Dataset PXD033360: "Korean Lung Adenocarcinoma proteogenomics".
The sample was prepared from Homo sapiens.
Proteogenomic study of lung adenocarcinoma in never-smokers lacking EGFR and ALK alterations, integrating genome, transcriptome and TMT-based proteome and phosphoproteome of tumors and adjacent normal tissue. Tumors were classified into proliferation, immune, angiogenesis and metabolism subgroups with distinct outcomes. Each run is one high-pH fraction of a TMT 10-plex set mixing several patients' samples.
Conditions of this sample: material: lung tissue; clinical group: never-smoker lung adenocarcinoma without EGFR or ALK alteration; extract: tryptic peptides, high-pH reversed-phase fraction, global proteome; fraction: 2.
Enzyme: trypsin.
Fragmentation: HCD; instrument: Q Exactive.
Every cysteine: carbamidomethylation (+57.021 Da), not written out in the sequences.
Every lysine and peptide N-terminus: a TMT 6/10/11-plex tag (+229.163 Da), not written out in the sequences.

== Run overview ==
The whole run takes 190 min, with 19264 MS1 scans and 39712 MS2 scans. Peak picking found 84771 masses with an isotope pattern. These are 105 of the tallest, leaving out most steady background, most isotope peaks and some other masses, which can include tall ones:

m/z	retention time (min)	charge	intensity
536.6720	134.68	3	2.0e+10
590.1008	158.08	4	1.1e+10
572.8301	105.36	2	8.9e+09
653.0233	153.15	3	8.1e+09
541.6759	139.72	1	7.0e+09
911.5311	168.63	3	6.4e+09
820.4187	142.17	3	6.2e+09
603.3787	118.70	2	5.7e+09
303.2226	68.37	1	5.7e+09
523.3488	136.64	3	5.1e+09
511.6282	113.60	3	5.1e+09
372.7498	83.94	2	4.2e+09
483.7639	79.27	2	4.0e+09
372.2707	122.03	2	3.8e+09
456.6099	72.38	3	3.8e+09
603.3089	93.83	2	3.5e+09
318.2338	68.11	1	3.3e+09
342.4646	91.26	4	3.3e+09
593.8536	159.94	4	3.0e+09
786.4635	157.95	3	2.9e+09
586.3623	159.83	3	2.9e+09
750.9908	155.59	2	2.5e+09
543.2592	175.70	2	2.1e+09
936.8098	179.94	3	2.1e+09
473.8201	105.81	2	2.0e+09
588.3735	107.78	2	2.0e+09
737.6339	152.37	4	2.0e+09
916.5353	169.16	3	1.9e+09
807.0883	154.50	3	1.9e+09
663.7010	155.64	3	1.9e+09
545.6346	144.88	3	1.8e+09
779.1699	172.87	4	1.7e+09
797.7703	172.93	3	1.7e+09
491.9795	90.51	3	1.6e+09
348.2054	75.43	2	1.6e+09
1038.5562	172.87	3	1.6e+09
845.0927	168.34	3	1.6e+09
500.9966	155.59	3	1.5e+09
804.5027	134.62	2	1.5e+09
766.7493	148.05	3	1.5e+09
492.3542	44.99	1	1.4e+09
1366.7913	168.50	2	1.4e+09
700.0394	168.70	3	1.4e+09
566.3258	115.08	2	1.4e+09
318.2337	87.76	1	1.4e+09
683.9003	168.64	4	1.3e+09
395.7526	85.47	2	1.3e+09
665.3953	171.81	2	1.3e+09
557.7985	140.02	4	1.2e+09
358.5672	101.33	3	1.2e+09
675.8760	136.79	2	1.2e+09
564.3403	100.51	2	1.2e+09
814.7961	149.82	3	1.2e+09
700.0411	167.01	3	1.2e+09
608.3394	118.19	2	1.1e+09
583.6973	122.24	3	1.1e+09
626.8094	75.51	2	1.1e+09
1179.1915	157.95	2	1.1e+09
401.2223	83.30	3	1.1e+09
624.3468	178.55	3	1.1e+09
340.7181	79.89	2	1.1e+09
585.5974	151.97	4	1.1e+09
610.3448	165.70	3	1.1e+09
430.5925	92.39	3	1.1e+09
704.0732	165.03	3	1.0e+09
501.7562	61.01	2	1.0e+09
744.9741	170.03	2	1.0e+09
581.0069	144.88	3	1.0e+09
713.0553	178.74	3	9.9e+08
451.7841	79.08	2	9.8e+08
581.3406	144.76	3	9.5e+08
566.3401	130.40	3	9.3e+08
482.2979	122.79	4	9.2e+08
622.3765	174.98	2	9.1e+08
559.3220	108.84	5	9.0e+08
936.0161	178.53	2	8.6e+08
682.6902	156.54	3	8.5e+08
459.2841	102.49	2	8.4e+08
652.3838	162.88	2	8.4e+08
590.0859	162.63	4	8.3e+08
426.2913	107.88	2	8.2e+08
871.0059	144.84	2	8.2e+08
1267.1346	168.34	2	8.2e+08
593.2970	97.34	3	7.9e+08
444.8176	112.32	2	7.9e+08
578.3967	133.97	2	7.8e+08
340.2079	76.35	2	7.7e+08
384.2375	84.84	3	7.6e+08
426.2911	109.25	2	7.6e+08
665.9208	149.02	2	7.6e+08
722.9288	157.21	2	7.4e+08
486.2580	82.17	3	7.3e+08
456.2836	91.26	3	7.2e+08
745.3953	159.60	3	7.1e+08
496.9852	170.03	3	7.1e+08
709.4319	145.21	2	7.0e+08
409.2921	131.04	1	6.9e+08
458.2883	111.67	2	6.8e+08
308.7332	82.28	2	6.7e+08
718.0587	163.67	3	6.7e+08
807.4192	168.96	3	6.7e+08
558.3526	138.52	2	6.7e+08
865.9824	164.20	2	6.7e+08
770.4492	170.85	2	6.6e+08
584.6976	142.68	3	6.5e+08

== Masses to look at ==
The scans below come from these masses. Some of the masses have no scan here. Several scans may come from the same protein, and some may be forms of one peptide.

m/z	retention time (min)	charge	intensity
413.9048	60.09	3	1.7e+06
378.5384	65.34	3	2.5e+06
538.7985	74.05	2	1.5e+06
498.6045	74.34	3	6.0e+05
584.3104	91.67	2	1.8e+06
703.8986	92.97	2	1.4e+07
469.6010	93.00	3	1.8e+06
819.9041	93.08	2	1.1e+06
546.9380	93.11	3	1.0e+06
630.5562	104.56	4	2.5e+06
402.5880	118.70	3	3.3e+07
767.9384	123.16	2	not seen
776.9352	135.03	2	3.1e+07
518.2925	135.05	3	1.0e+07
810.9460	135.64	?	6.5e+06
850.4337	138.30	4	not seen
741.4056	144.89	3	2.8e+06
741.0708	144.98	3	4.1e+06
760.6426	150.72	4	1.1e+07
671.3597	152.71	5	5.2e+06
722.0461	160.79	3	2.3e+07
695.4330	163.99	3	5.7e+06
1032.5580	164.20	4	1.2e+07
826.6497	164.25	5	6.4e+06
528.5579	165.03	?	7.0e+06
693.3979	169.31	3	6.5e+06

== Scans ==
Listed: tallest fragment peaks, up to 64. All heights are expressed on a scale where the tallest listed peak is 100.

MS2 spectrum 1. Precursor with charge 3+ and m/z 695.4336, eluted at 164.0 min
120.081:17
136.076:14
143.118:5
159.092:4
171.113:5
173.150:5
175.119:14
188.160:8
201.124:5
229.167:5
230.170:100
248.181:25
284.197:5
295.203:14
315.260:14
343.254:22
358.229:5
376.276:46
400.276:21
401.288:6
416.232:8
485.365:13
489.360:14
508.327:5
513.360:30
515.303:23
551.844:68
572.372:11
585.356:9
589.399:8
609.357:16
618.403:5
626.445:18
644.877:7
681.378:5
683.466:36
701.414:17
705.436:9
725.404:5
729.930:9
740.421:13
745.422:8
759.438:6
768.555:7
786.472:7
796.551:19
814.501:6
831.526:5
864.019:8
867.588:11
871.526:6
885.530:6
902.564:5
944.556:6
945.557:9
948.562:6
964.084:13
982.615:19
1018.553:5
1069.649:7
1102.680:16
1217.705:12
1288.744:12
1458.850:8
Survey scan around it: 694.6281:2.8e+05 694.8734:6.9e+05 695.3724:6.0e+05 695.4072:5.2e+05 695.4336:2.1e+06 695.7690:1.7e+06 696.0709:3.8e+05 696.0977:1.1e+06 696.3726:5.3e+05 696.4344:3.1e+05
Call: LGLLGLAN[Deamidated]SLAIEGRK - 99%
From: Peroxisomal multifunctional enzyme type 2 (HSD17B4, P51659)
Peak assignments:
143.118: internal GL-CO
171.113: internal GL
201.124: internal SL
230.170: whole tag
284.197: internal GLL
295.203: y3++
315.260: a1+
343.254: b1+
376.276: y1+
400.276: b2+
485.365: a3+
508.327: y7++
513.360: b3+
551.844: y8++
572.372: y3-NH3+
589.399: y3+
609.357: y9++
626.445: b4+
644.877: y10++
683.466: b5+
701.414: y11++
729.930: y12++
768.555: a6+
786.472: y13++
796.551: b6+
814.501: y5-NH3+
831.526: y5+
867.588: b7+
871.526: y15++
885.530: y6-NH3+
902.564: y6+
982.615: b8+
1069.649: b9+
1102.680: y8+
1217.705: y9+
1288.744: y10+
1458.850: y12+

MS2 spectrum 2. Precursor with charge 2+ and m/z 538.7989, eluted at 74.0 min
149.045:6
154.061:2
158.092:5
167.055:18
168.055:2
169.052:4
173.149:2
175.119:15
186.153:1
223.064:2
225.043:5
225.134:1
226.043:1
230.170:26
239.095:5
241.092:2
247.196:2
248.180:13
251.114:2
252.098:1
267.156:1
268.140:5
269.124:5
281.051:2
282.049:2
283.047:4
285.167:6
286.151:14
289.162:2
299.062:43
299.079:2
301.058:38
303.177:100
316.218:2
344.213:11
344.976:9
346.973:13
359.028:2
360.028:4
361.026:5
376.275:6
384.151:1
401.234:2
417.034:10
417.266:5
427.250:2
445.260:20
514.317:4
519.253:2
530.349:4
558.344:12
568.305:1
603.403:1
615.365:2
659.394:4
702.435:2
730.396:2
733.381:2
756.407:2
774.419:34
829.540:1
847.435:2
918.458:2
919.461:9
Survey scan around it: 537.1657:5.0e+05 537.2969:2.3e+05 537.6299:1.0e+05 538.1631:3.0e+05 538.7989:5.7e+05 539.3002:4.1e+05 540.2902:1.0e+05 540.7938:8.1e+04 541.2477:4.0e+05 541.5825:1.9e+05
Call: NTLTDQR - 99%
From: 52 kDa repressor of the inhibitor of the protein kinase (THAP12, O43422)
Peak assignments:
158.092: y1-NH3+
175.119: y1+
230.170: whole tag
285.167: y2-H2O+
286.151: y2-NH3+
303.177: y2+
316.218: a1+
344.213: b1+
417.266: a2+
427.250: b2-H2O+
445.260: b2+
519.253: y4+
530.349: a3+
558.344: b3+
659.394: b4+
733.381: y6+
756.407: b5-H2O+
774.419: b5+

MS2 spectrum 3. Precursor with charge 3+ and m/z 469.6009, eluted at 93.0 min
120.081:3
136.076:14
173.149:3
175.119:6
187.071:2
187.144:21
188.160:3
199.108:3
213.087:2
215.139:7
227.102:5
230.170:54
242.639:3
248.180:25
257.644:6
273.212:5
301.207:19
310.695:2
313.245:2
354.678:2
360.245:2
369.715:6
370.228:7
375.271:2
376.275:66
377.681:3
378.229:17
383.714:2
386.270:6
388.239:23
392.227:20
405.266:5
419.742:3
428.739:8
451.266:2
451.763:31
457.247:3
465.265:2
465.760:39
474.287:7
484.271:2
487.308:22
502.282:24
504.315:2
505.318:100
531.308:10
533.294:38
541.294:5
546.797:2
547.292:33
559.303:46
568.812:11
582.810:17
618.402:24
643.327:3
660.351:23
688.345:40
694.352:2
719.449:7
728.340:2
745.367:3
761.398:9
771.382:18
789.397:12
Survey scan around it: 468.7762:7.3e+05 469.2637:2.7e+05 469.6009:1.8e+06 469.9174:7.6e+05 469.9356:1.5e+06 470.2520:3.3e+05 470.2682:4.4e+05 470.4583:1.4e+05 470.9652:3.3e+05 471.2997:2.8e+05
Call: ASNGETLEK - 99%
From: Migration and invasion enhancer 1 (MIEN1, Q9BRT3)
Peak assignments:
187.071: internal GE
187.144: internal TL-CO
215.139: internal TL
230.170: whole tag
273.212: a1+
301.207: b1+
360.245: a2+
370.228: b2-H2O+
376.275: y1+
388.239: b2+
474.287: a3+
484.271: b3-H2O+
487.308: y2-H2O+
502.282: b3+
505.318: y2+
531.308: a4+
541.294: b4-H2O+
559.303: b4+
618.402: y3+
660.351: a5+
688.345: b5+
719.449: y4+
761.398: a6+
771.382: b6-H2O+
789.397: b6+

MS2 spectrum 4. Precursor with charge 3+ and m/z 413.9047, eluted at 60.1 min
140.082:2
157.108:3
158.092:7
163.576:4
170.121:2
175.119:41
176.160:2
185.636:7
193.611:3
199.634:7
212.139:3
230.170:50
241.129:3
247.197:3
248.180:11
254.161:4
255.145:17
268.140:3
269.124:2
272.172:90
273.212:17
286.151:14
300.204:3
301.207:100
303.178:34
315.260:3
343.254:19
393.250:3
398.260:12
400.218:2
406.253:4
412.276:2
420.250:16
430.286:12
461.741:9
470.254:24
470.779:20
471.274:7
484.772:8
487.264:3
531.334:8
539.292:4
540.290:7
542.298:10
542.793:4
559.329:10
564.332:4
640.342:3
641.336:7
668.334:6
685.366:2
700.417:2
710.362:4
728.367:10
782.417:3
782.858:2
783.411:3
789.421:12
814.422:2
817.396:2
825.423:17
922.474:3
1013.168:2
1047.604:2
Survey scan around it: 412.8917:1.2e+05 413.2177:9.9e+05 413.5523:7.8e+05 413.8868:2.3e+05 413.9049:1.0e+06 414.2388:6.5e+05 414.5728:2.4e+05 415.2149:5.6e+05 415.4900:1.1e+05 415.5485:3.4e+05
Call: APPSTREPR - 99%
From: Exosome complex component 10 (EXOSC10, Q01780)
Peak assignments:
157.108: y1-H2O+
158.092: y1-NH3+
175.119: y1+
230.170: whole tag
254.161: y2-H2O+
255.145: y2-NH3+
268.140: internal RE-H2O
272.172: y2+
273.212: a1+
286.151: internal RE
301.207: b1+
398.260: b2+
420.250: b6++
461.741: y8-NH3++
470.254: y8++
484.772: b7++
539.292: internal PPSTR
540.290: y4-NH3+
564.332: b4-H2O+
641.336: y5-NH3+
668.334: internal PPSTRE
728.367: y6-NH3+
825.423: y7-NH3+
922.474: y8-NH3+

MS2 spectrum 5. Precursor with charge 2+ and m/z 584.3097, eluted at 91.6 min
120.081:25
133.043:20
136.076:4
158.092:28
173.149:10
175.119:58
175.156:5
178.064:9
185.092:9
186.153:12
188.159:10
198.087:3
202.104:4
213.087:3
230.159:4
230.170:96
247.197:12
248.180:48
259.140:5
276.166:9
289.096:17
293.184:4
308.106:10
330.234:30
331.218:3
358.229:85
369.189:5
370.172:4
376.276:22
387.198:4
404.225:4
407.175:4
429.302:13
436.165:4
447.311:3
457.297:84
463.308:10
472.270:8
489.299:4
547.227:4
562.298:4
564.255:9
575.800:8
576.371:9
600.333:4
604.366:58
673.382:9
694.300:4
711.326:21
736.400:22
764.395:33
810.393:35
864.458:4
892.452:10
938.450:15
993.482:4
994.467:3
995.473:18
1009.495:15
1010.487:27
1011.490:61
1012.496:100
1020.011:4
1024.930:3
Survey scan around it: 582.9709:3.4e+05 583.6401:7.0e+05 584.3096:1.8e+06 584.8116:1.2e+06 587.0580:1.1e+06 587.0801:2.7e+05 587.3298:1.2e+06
Call: QVFCQTR - 99%
From: ADAMTS-like protein 1 (ADAMTSL1, Q8N6G6)
Peak assignments:
120.081: Imm-F
133.043: Imm-C(cam)
158.092: y1-NH3+
175.119: y1+
230.170: whole tag
259.140: y2-NH3+
276.166: y2+
289.096: internal CQ
308.106: internal FC
330.234: a1+
358.229: b1+
387.198: y3-NH3+
404.225: y3+
407.175: internal VFC
429.302: a2+
436.165: internal FCQ
457.297: b2+
547.227: y4-NH3+
564.255: y4+
575.800: prec-NH3++
576.371: a3+
604.366: b3+
694.300: y5-NH3+
711.326: y5+
736.400: a4+
764.395: b4+
810.393: y6+
864.458: a5+
892.452: b5+

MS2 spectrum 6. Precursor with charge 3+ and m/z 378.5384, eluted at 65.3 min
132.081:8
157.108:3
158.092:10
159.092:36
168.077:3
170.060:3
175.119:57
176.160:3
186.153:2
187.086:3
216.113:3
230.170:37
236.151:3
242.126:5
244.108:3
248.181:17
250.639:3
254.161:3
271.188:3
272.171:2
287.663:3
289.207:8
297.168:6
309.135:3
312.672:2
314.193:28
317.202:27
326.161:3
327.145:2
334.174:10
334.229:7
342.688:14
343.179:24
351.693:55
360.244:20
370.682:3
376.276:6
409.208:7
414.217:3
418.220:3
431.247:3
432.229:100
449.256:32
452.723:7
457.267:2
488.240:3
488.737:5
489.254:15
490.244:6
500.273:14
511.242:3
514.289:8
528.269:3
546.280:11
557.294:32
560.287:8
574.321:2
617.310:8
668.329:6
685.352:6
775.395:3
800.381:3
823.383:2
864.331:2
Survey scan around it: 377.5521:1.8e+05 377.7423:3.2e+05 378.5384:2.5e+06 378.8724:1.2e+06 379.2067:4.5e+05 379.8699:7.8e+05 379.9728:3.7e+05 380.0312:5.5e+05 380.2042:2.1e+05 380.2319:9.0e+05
Call: SDQGWRR - 98%
From: SWI/SNF complex subunit SMARCC2 (SMARCC2, Q8TAQ2)
Peak assignments:
157.108: y1-H2O+
158.092: y1-NH3+
159.092: Imm-W
175.119: y1+
216.113: internal GW-CO
230.170: whole tag
244.108: internal GW
250.639: y3-NH3++
287.663: y4++
289.207: a1+
314.193: y2-NH3+
317.202: b1+
343.179: y5-NH3++
351.693: y5++
409.208: y6++
414.217: b2-H2O+
432.229: b2+
500.273: y3-NH3+
528.269: internal QGWR
557.294: y4-NH3+
560.287: b3+
574.321: y4+
617.310: b4+
685.352: y5-NH3+
800.381: y6-NH3+

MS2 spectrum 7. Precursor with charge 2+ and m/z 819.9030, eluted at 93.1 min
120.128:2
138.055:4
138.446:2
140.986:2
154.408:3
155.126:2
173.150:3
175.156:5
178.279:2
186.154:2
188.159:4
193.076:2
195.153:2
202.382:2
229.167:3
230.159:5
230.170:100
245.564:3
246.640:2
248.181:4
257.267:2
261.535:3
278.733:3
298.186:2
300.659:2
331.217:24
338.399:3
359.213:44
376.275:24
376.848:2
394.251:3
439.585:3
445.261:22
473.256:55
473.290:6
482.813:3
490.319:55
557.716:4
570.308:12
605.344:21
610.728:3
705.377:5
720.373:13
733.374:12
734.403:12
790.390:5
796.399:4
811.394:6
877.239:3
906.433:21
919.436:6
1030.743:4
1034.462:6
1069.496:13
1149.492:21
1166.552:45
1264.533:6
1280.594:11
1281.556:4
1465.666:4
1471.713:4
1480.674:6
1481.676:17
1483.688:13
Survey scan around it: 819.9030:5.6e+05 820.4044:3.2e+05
Call: ENPYGEDDNK - 99%
From: Integrator complex subunit 14 (INTS14, Q96SY0)
Peak assignments:
230.170: whole tag
331.217: a1+
359.213: b1+
376.275: y1+
445.261: a2+
473.256: b2+
473.290: y2-NH3+
490.319: y2+
570.308: b3+
605.344: y3+
705.377: a4+
720.373: y4+
733.374: b4+
790.390: b5+
811.394: prec-NH3++
906.433: y6+
919.436: b6+
1034.462: b7+
1069.496: y7+
1149.492: b8+
1166.552: y8+
1280.594: y9+

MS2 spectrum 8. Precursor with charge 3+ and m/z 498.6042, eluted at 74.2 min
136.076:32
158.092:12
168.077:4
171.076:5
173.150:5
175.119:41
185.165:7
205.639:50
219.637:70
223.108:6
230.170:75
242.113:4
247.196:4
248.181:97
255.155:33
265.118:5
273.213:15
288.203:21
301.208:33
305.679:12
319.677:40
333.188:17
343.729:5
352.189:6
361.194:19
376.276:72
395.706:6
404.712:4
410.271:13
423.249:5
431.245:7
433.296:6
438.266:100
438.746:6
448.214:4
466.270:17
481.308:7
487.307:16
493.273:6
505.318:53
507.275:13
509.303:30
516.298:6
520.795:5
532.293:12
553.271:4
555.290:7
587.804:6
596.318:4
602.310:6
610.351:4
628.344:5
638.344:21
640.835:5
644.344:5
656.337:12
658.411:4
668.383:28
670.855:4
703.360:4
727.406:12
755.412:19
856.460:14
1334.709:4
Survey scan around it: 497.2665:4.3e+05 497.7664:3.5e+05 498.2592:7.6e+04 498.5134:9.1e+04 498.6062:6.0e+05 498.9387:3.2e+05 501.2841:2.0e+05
Call: AHAETSYEK - 99%
From: Melanoma-associated antigen 9 (MAGEA9, P43362)
Peak assignments:
136.076: Imm-Y
219.637: b2++
230.170: whole tag
255.155: b3++
273.213: a1+
301.208: b1+
319.677: b4++
361.194: b5-H2O++
376.276: y1+
404.712: b6-H2O++
410.271: a2+
438.266: b2+
481.308: a3+
487.307: y2-H2O+
505.318: y2+
509.303: b3+
610.351: a4+
638.344: b4+
668.383: y3+
755.412: y4+
856.460: y5+

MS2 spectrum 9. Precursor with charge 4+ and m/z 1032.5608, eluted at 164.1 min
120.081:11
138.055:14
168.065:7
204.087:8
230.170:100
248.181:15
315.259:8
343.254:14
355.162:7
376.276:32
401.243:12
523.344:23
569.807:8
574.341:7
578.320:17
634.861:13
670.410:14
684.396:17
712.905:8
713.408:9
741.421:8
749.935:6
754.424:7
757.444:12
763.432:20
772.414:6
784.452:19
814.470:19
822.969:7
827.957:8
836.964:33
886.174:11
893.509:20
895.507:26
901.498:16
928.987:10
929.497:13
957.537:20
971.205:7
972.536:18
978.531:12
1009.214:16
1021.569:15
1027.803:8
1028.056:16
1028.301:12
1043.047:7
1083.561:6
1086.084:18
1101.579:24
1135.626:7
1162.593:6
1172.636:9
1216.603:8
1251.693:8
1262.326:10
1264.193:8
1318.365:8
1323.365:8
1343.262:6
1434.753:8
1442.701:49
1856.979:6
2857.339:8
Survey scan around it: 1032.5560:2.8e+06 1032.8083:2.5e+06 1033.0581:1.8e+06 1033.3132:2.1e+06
Call: LSGSARPQELVGTFIQQEVGKPEDEASGSFFK selected as M+1 - 99%
From: Protein transport protein Sec16A (SEC16A, O15027)
Peak assignments:
120.081: Imm-F
230.170: whole tag
315.259: a1+
343.254: b1+
355.162: internal PQE
376.276: y1+
401.243: b6++
523.344: y2+
569.807: b9-NH3++
574.341: b4+
578.320: b9++
634.861: b10++
670.410: y3+
684.396: b11++
712.905: b12++
713.408: b12++ iso1
754.424: b13-H2O++
757.444: y4+
763.432: b13++
784.452: b6-NH3+
814.470: y5+
827.957: b14-H2O++
836.964: b14++
893.509: b15++
895.507: b21+++
901.498: y6+
928.987: y13++
957.537: b16++
972.536: y7+
978.531: y14++
1009.214: b24+++
1021.569: b17++
1027.803: prec-H2O++++
1028.056: prec-NH3++++
1028.301: prec-NH3++++ iso1
1043.047: y15++
1083.561: y8-H2O+
1086.084: b18++
1101.579: y8+
1135.626: b19++
1162.593: y17-NH3++
1216.603: y9+
1251.693: b10-NH3+
1442.701: y11+
1856.979: y13+

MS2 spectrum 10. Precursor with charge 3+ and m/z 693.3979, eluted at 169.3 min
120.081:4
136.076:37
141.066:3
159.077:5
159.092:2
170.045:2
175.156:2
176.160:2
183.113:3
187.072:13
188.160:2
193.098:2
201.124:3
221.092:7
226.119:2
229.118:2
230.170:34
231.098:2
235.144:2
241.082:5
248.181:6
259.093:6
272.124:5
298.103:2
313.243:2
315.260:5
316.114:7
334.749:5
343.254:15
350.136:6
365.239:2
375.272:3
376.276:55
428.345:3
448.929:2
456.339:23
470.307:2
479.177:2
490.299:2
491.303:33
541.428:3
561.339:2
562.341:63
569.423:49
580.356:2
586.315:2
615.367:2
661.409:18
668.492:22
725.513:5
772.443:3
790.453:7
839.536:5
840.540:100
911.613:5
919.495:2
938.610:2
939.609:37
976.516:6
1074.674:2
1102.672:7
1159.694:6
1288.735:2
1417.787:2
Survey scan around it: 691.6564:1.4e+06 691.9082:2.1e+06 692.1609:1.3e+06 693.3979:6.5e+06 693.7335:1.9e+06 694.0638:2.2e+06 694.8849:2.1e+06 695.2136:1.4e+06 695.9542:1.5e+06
Call: LLLVGDVYGEEVADK - 99%
From: Synaptojanin-2 (SYNJ2, O15056)
Peak assignments:
136.076: Imm-Y
159.077: internal GE-CO
187.072: internal GE
193.098: internal YG-CO
201.124: internal EV-CO
221.092: internal YG
229.118: internal EV
230.170: whole tag
231.098: internal EE-CO
241.082: internal EE-H2O
259.093: internal EE
272.124: internal VGD
298.103: internal GEE-H2O
315.260: a1+
316.114: internal GEE
343.254: b1+
350.136: internal YGE
376.276: y1+
428.345: a2+
456.339: b2+
479.177: internal YGEE
491.303: y2+
541.428: a3+
562.341: y3+
569.423: b3+
661.409: y4+
668.492: b4+
725.513: b5+
772.443: y5-H2O+
790.453: y5+
840.540: b6+
911.613: a7+
919.495: y6+
939.609: b7+
976.516: y7+
1074.674: a8+
1102.672: b8+
1159.694: b9+
1288.735: b10+
1417.787: b11+

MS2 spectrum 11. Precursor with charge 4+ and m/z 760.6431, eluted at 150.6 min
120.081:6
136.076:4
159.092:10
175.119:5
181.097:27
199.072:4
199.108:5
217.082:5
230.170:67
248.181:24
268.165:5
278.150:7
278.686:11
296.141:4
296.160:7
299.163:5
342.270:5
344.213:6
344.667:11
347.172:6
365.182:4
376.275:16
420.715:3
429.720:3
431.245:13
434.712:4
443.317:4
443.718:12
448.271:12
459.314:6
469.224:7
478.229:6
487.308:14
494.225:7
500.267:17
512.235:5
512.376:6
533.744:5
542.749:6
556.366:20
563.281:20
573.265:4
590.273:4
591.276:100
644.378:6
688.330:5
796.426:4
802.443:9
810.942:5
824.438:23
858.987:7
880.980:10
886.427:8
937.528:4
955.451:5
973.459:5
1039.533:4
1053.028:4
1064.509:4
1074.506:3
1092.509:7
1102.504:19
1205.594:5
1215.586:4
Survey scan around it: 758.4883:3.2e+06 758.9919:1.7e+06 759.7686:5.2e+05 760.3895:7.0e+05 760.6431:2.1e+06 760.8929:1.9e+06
Call: NSCPPTSELLGTSDRLFWEPM[Oxidation]K - 90%
From: Glutathione peroxidase 3 (GPX3, P22352)
Peak assignments:
120.081: Imm-F
159.092: Imm-W
230.170: whole tag
278.150: internal PPT-H2O
296.160: internal PPT
344.213: b1+
376.275: y1+
431.245: b2+
459.314: y2-CH4SO+
512.235: internal PPTSE
556.366: y3-CH4SO+
563.281: a3+
573.265: b3-H2O+
591.276: b3+
688.330: b4+
886.427: b6+
955.451: b7-H2O+
973.459: b7+
1053.028: b17++
1074.506: a8+
1102.504: b8+
1215.586: b9+

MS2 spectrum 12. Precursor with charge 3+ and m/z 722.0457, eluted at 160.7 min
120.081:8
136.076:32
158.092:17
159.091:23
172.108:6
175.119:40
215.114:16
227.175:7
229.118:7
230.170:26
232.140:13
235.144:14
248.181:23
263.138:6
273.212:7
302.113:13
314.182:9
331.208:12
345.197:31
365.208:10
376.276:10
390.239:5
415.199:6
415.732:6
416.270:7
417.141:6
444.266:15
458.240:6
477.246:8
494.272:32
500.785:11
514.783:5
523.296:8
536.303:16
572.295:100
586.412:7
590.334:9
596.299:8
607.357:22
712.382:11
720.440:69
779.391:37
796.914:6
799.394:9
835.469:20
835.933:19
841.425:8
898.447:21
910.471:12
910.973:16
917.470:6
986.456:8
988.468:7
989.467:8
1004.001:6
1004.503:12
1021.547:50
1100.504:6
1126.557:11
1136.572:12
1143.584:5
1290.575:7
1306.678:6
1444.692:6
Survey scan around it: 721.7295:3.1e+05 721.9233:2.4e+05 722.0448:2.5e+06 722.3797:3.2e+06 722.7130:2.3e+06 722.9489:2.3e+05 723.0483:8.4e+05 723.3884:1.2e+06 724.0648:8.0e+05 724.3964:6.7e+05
Call: DVEREGLDWDLIYVGR - 99%
From: Procollagen galactosyltransferase 1 (COLGALT1, Q8NBJ5)
Peak assignments:
136.076: Imm-Y
158.092: y1-NH3+
159.091: Imm-W
175.119: y1+
215.114: y2-NH3+
227.175: internal LI
229.118: internal VE
230.170: whole tag
232.140: y2+
235.144: internal YV-CO
263.138: internal YV
302.113: internal DW
314.182: y3-NH3+
331.208: y3+
345.197: b1+
365.208: b4++
390.239: internal LIY
415.199: internal LDW
416.270: a2+
417.141: internal DWD
444.266: b2+
458.240: b6++
477.246: y4-NH3+
494.272: y4+
514.783: b7++
572.295: b8++
590.334: y5-NH3+
607.357: y5+
712.382: b4-NH3+
720.440: y6+
779.391: b11++
835.469: y7+
835.933: b12++
841.425: b5-NH3+
898.447: b6-NH3+
910.471: y15++
910.973: y15++ iso1
917.470: b13++
1021.547: y8+
1126.557: b8-NH3+
1136.572: y9+
1143.584: b8+
1306.678: y11+
1444.692: b10+

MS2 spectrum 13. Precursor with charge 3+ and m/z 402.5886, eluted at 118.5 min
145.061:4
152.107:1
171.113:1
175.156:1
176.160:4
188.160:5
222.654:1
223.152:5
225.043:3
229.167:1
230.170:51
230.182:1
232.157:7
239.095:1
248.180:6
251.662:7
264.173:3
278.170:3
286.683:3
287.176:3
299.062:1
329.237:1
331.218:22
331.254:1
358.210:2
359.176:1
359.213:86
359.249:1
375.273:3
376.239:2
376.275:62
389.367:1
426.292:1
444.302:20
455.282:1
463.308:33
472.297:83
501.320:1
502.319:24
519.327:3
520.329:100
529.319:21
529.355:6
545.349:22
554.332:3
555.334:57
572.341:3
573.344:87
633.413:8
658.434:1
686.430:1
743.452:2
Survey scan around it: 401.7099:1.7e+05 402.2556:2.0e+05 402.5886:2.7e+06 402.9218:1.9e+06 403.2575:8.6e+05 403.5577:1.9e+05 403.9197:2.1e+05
Call: ELTIGSK - 60% / ELTLGSK - 35%
I/L variants: identical fragment masses.
From: Protein S100-A6 (S100A6, P06703) (or a close relative)
Peak assignments under the best match:
145.061: internal GS
171.113: internal IG
223.152: y2-H2O++
230.170: whole tag
232.157: y2++
251.662: y3-H2O++
331.218: a1+
359.213: b1+
359.249: y1-NH3+
376.275: y1+
444.302: a2+
463.308: y2+
472.297: b2+
502.319: y3-H2O+
520.329: y3+
545.349: a3+
555.334: b3-H2O+
573.344: b3+
633.413: y4+
658.434: a4+
686.430: b4+
743.452: b5+

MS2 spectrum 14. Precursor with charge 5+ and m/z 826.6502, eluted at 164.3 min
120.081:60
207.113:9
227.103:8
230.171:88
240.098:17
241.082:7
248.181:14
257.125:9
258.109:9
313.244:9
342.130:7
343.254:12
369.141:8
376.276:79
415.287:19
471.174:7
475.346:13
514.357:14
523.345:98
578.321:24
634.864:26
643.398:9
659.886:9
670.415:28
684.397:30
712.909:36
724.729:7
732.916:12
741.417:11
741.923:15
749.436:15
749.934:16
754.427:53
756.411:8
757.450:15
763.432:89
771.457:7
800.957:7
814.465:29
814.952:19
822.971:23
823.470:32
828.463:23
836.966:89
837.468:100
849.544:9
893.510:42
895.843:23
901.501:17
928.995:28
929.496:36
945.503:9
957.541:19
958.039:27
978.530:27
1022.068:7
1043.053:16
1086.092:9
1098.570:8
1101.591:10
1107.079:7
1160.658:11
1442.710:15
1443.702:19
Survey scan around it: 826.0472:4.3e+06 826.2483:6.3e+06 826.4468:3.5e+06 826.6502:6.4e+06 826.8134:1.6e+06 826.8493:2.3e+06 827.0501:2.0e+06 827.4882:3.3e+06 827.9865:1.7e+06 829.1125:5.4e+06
Call: LSGSARPQELVGTFIQQEVGKPEDEASGSFFK selected as M+3 - 99%
From: Protein transport protein Sec16A (SEC16A, O15027)
Peak assignments:
120.081: Imm-F
227.103: internal PE
230.171: whole tag
240.098: internal QE-H2O
257.125: internal QQ
258.109: internal QE
342.130: internal PED
343.254: b1+
376.276: y1+
415.287: internal GK
471.174: internal PEDE
514.357: internal VGK
523.345: y2+
578.321: b9++
634.864: b10++
643.398: internal EVGK
670.415: y3+
684.397: b11++
712.909: b12++
754.427: b13-H2O++
757.450: y4+
763.432: b13++
814.465: y5+
836.966: b14++
837.468: b14++ iso1
893.510: b15++
901.501: y6+
928.995: y13++
929.496: y13++ iso1
957.541: b16++
958.039: b16++ iso1
978.530: y14++
1043.053: y15++
1086.092: b18++
1098.570: y16-NH3++
1101.591: y8+
1107.079: y16++
1442.710: y11+
1443.702: y11+ iso1

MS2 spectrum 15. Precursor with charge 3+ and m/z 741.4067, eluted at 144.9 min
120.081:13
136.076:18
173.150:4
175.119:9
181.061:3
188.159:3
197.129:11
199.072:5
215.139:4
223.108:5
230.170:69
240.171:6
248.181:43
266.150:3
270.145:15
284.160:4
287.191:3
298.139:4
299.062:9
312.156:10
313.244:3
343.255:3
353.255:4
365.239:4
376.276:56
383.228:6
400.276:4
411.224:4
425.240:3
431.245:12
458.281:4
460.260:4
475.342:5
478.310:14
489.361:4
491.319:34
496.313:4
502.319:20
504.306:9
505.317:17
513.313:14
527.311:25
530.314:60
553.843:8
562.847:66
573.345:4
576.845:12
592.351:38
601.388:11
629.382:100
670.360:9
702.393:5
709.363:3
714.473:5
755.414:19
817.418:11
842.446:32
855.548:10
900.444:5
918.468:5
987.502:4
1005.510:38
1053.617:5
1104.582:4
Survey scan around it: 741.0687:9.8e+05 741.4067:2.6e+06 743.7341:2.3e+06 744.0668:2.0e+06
Call: GSGVVIIM[Oxidation]DVYSYSEK selected as M+1 - 90%
From: Peroxisomal multifunctional enzyme type 2 (HSD17B4, P51659)
Peak assignments:
136.076: Imm-Y
230.170: whole tag
287.191: b1+
376.276: y1+
431.245: b3+
502.319: a4+
505.317: y2+
530.314: b4+
592.351: y3+
601.388: a5+
629.382: b5+
755.414: y4+
842.446: y5+
855.548: b7+
987.502: y6-H2O+
1005.510: y6+
1053.617: b9-CH4SO+
1104.582: y7+

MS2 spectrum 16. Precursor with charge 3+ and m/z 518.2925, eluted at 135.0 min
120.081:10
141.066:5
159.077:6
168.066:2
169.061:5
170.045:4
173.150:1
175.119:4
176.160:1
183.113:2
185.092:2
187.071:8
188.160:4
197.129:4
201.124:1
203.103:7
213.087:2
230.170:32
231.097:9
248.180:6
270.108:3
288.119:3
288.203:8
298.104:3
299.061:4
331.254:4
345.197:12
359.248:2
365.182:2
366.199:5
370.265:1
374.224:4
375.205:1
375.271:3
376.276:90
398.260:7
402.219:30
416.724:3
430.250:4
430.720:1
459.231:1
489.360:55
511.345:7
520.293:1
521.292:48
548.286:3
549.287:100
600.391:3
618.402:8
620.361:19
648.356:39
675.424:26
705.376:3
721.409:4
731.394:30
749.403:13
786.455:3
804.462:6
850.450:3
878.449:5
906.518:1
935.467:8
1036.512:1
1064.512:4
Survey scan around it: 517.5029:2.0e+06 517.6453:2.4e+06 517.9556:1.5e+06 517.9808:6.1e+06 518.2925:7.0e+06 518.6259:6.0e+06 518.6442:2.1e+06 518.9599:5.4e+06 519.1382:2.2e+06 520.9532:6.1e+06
Call: DGFVTEGELK - 99%
From: Isoform 2 of Calumenin (CALU, O43852-2) (or a close relative)
Peak assignments:
120.081: Imm-F
159.077: internal EG-CO
169.061: internal EG-H2O
183.113: internal VT-H2O
187.071: internal EG
201.124: internal VT
203.103: internal TE-CO
213.087: internal TE-H2O
230.170: whole tag
231.097: internal TE
270.108: internal TEG-H2O
288.119: internal TEG
345.197: b1+
359.248: y1-NH3+
374.224: a2+
376.276: y1+
402.219: b2+
489.360: y2+
521.292: a3+
549.287: b3+
600.391: y3-H2O+
618.402: y3+
620.361: a4+
648.356: b4+
675.424: y4+
721.409: a5+
731.394: b5-H2O+
749.403: b5+
786.455: y5-H2O+
804.462: y5+
850.450: a6+
878.449: b6+
935.467: b7+
1036.512: a8+
1064.512: b8+

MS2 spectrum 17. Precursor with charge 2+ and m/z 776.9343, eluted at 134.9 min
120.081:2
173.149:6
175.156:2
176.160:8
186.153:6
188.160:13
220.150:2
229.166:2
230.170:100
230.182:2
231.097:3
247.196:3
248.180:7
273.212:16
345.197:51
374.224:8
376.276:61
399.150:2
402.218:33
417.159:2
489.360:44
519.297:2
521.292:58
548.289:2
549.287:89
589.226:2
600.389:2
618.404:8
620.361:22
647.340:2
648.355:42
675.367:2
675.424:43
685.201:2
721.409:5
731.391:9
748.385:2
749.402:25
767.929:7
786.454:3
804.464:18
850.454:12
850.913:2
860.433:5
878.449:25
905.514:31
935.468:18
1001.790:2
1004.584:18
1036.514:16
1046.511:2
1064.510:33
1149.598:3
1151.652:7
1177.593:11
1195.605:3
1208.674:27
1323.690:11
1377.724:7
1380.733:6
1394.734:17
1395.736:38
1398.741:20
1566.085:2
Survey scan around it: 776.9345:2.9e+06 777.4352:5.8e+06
The same neutral mass as scan 16, in a different charge state and at about the same time. The peaks in common include that scan's b6+, b7+, b8+, y1+, y2+, y3+, y4+ and y5+.
Call: DGFVTEGELK - 99%
From: Isoform 2 of Calumenin (CALU, O43852-2) (or a close relative)
Peak assignments:
120.081: Imm-F
230.170: whole tag
231.097: internal TE
345.197: b1+
374.224: a2+
376.276: y1+
402.218: b2+
417.159: internal TEGE
489.360: y2+
521.292: a3+
549.287: b3+
600.389: y3-H2O+
618.404: y3+
620.361: a4+
648.355: b4+
675.424: y4+
721.409: a5+
731.391: b5-H2O+
749.402: b5+
767.929: prec-H2O++
786.454: y5-H2O+
804.464: y5+
850.454: a6+
860.433: b6-H2O+
878.449: b6+
905.514: y6+
935.468: b7+
1004.584: y7+
1036.514: a8+
1064.510: b8+
1149.598: a9+
1151.652: y8+
1177.593: b9+
1208.674: y9+

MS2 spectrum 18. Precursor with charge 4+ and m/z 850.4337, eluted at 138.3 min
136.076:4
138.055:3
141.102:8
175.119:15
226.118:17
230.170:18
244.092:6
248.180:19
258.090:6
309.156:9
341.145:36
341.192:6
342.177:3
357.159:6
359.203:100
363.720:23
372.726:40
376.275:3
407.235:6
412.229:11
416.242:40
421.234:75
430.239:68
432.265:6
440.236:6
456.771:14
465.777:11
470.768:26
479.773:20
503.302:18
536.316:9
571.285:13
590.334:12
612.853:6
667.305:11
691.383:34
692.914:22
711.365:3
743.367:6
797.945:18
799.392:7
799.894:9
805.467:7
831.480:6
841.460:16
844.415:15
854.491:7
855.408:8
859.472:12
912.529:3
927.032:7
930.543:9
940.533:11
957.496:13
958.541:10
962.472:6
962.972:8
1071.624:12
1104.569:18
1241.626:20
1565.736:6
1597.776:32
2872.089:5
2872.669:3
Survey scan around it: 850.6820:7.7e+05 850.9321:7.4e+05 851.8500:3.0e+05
Call: TTASM[Oxidation]VSVLPQDPTQPCVHFLTATPDPSR - 90%
From: Secernin-2 (SCRN2, Q96FV2)
Peak assignments:
175.119: y1+
230.170: whole tag
341.145: internal PQD
341.192: y3-H2O+
342.177: y3-NH3+
357.159: internal PCV
359.203: y3+
432.265: b2+
503.302: b3+
571.285: y5+
590.334: b4+
667.305: internal PQDPTQ
743.367: y7+
799.392: y14++
799.894: y14++ iso1
844.415: y8+
859.472: b7-CH4SO+
957.496: y9+
958.541: b8-CH4SO+
962.472: y17++
962.972: y17++ iso1
1071.624: b9-CH4SO+
1104.569: y10+
1241.626: y11+
1597.776: y14+

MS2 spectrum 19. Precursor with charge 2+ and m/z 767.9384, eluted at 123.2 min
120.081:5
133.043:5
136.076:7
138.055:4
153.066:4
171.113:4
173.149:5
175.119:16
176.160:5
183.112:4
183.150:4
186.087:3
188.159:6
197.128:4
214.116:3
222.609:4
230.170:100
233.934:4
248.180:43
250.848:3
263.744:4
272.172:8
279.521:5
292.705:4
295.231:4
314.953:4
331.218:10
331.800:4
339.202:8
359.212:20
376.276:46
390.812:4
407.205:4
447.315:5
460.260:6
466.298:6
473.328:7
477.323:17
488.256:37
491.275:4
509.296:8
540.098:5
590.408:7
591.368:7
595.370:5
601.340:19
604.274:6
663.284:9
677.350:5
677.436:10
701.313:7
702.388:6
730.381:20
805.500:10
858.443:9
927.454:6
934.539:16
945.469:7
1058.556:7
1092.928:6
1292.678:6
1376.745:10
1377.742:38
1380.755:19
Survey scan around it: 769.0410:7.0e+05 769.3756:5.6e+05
Call: EEIEQSLTK - 99%
From: E3 ubiquitin/ISG15 ligase TRIM25 (TRIM25, Q14258)
Peak assignments:
230.170: whole tag
331.218: a1+
359.212: b1+
376.276: y1+
460.260: a2+
477.323: y2+
488.256: b2+
590.408: y3+
601.340: b3+
677.436: y4+
702.388: a4+
730.381: b4+
805.500: y5+
858.443: b5+
927.454: b6-H2O+
934.539: y6+
945.469: b6+
1058.556: b7+

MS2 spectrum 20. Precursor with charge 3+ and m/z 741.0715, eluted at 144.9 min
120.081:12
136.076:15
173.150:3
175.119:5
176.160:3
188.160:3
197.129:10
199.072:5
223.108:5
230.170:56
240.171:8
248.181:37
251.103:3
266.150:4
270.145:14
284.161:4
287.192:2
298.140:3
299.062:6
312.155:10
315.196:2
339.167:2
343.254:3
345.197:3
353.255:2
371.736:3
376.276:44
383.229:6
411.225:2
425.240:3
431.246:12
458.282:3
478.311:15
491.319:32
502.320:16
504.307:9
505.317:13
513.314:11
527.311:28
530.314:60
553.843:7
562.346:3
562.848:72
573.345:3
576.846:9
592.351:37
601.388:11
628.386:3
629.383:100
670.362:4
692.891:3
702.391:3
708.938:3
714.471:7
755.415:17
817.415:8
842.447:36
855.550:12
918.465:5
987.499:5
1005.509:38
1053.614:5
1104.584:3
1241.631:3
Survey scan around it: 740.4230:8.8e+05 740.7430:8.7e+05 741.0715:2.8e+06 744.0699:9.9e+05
Call: GSGVVIIM[Oxidation]DVYSYSEK - 90%
From: Peroxisomal multifunctional enzyme type 2 (HSD17B4, P51659)
Peak assignments:
136.076: Imm-Y
223.108: internal YS-CO
230.170: whole tag
251.103: internal YS
287.192: b1+
376.276: y1+
431.246: b3+
502.320: a4+
505.317: y2+
530.314: b4+
592.351: y3+
601.388: a5+
629.383: b5+
755.415: y4+
842.447: y5+
855.550: b7+
987.499: y6-H2O+
1005.509: y6+
1053.614: b9-CH4SO+
1104.584: y7+

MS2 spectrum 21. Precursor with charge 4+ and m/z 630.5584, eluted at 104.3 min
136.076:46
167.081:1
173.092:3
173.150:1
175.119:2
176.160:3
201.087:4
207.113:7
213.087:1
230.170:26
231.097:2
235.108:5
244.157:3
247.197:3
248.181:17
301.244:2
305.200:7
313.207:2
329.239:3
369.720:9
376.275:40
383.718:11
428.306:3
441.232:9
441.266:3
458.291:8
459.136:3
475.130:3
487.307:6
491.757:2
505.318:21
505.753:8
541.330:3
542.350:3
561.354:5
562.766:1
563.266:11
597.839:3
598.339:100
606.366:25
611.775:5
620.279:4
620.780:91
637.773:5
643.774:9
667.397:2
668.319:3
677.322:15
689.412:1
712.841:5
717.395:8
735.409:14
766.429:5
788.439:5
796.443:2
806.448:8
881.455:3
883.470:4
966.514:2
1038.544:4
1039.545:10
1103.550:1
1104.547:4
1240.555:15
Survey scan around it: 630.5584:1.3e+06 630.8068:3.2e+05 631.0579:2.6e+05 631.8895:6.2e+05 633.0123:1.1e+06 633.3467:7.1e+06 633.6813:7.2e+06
Call: not identified

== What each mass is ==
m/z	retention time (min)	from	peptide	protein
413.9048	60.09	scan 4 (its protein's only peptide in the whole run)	APPSTREPR	EXOSC10 (rests on one peptide)
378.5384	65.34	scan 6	SDQGWRR	SMARCC2
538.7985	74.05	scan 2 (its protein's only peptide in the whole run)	NTLTDQR	THAP12 (rests on one peptide)
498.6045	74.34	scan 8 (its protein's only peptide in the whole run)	AHAETSYEK	MAGEA9 (rests on one peptide)
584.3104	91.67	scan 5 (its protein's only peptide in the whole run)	QVFCQTR	ADAMTSL1 (rests on one peptide)
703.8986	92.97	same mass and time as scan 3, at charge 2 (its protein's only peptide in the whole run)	ASNGETLEK	MIEN1 (rests on one peptide)
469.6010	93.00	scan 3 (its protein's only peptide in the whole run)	ASNGETLEK	MIEN1 (rests on one peptide)
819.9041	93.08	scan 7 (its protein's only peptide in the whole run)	ENPYGEDDNK	INTS14 (rests on one peptide)
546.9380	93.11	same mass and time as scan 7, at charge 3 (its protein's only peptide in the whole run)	ENPYGEDDNK	INTS14 (rests on one peptide)
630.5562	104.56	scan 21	unlabelled	-
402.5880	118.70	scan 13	ELTIGSK (I or L uncertain)	S100A6 (or a close relative)
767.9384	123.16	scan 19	EEIEQSLTK	TRIM25
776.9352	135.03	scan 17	DGFVTEGELK	CALU (or a close relative)
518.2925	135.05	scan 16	DGFVTEGELK	CALU (or a close relative)
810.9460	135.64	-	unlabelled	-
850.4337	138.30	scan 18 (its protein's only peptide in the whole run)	TTASM[Oxidation]VSVLPQDPTQPCVHFLTATPDPSR	SCRN2 (rests on one peptide)
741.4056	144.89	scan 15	GSGVVIIM[Oxidation]DVYSYSEK selected as M+1	HSD17B4
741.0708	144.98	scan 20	GSGVVIIM[Oxidation]DVYSYSEK	HSD17B4
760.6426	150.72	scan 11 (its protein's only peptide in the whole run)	NSCPPTSELLGTSDRLFWEPM[Oxidation]K	GPX3 (rests on one peptide)
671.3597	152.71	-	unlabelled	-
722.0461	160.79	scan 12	DVEREGLDWDLIYVGR	COLGALT1
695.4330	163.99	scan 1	LGLLGLAN[Deamidated]SLAIEGRK	HSD17B4
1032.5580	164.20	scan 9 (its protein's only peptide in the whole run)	LSGSARPQELVGTFIQQEVGKPEDEASGSFFK selected as M+1	SEC16A (rests on one peptide)
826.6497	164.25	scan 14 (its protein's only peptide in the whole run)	LSGSARPQELVGTFIQQEVGKPEDEASGSFFK selected as M+3	SEC16A (rests on one peptide)
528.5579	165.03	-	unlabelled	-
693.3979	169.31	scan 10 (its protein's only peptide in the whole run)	LLLVGDVYGEEVADK	SYNJ2 (rests on one peptide)

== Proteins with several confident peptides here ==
- Scans 1, 15 and 20: 2 peptides of Peroxisomal multifunctional enzyme type 2 (HSD17B4, P51659). These scans cover residues 169-184 and 436-451 of its 736 residues.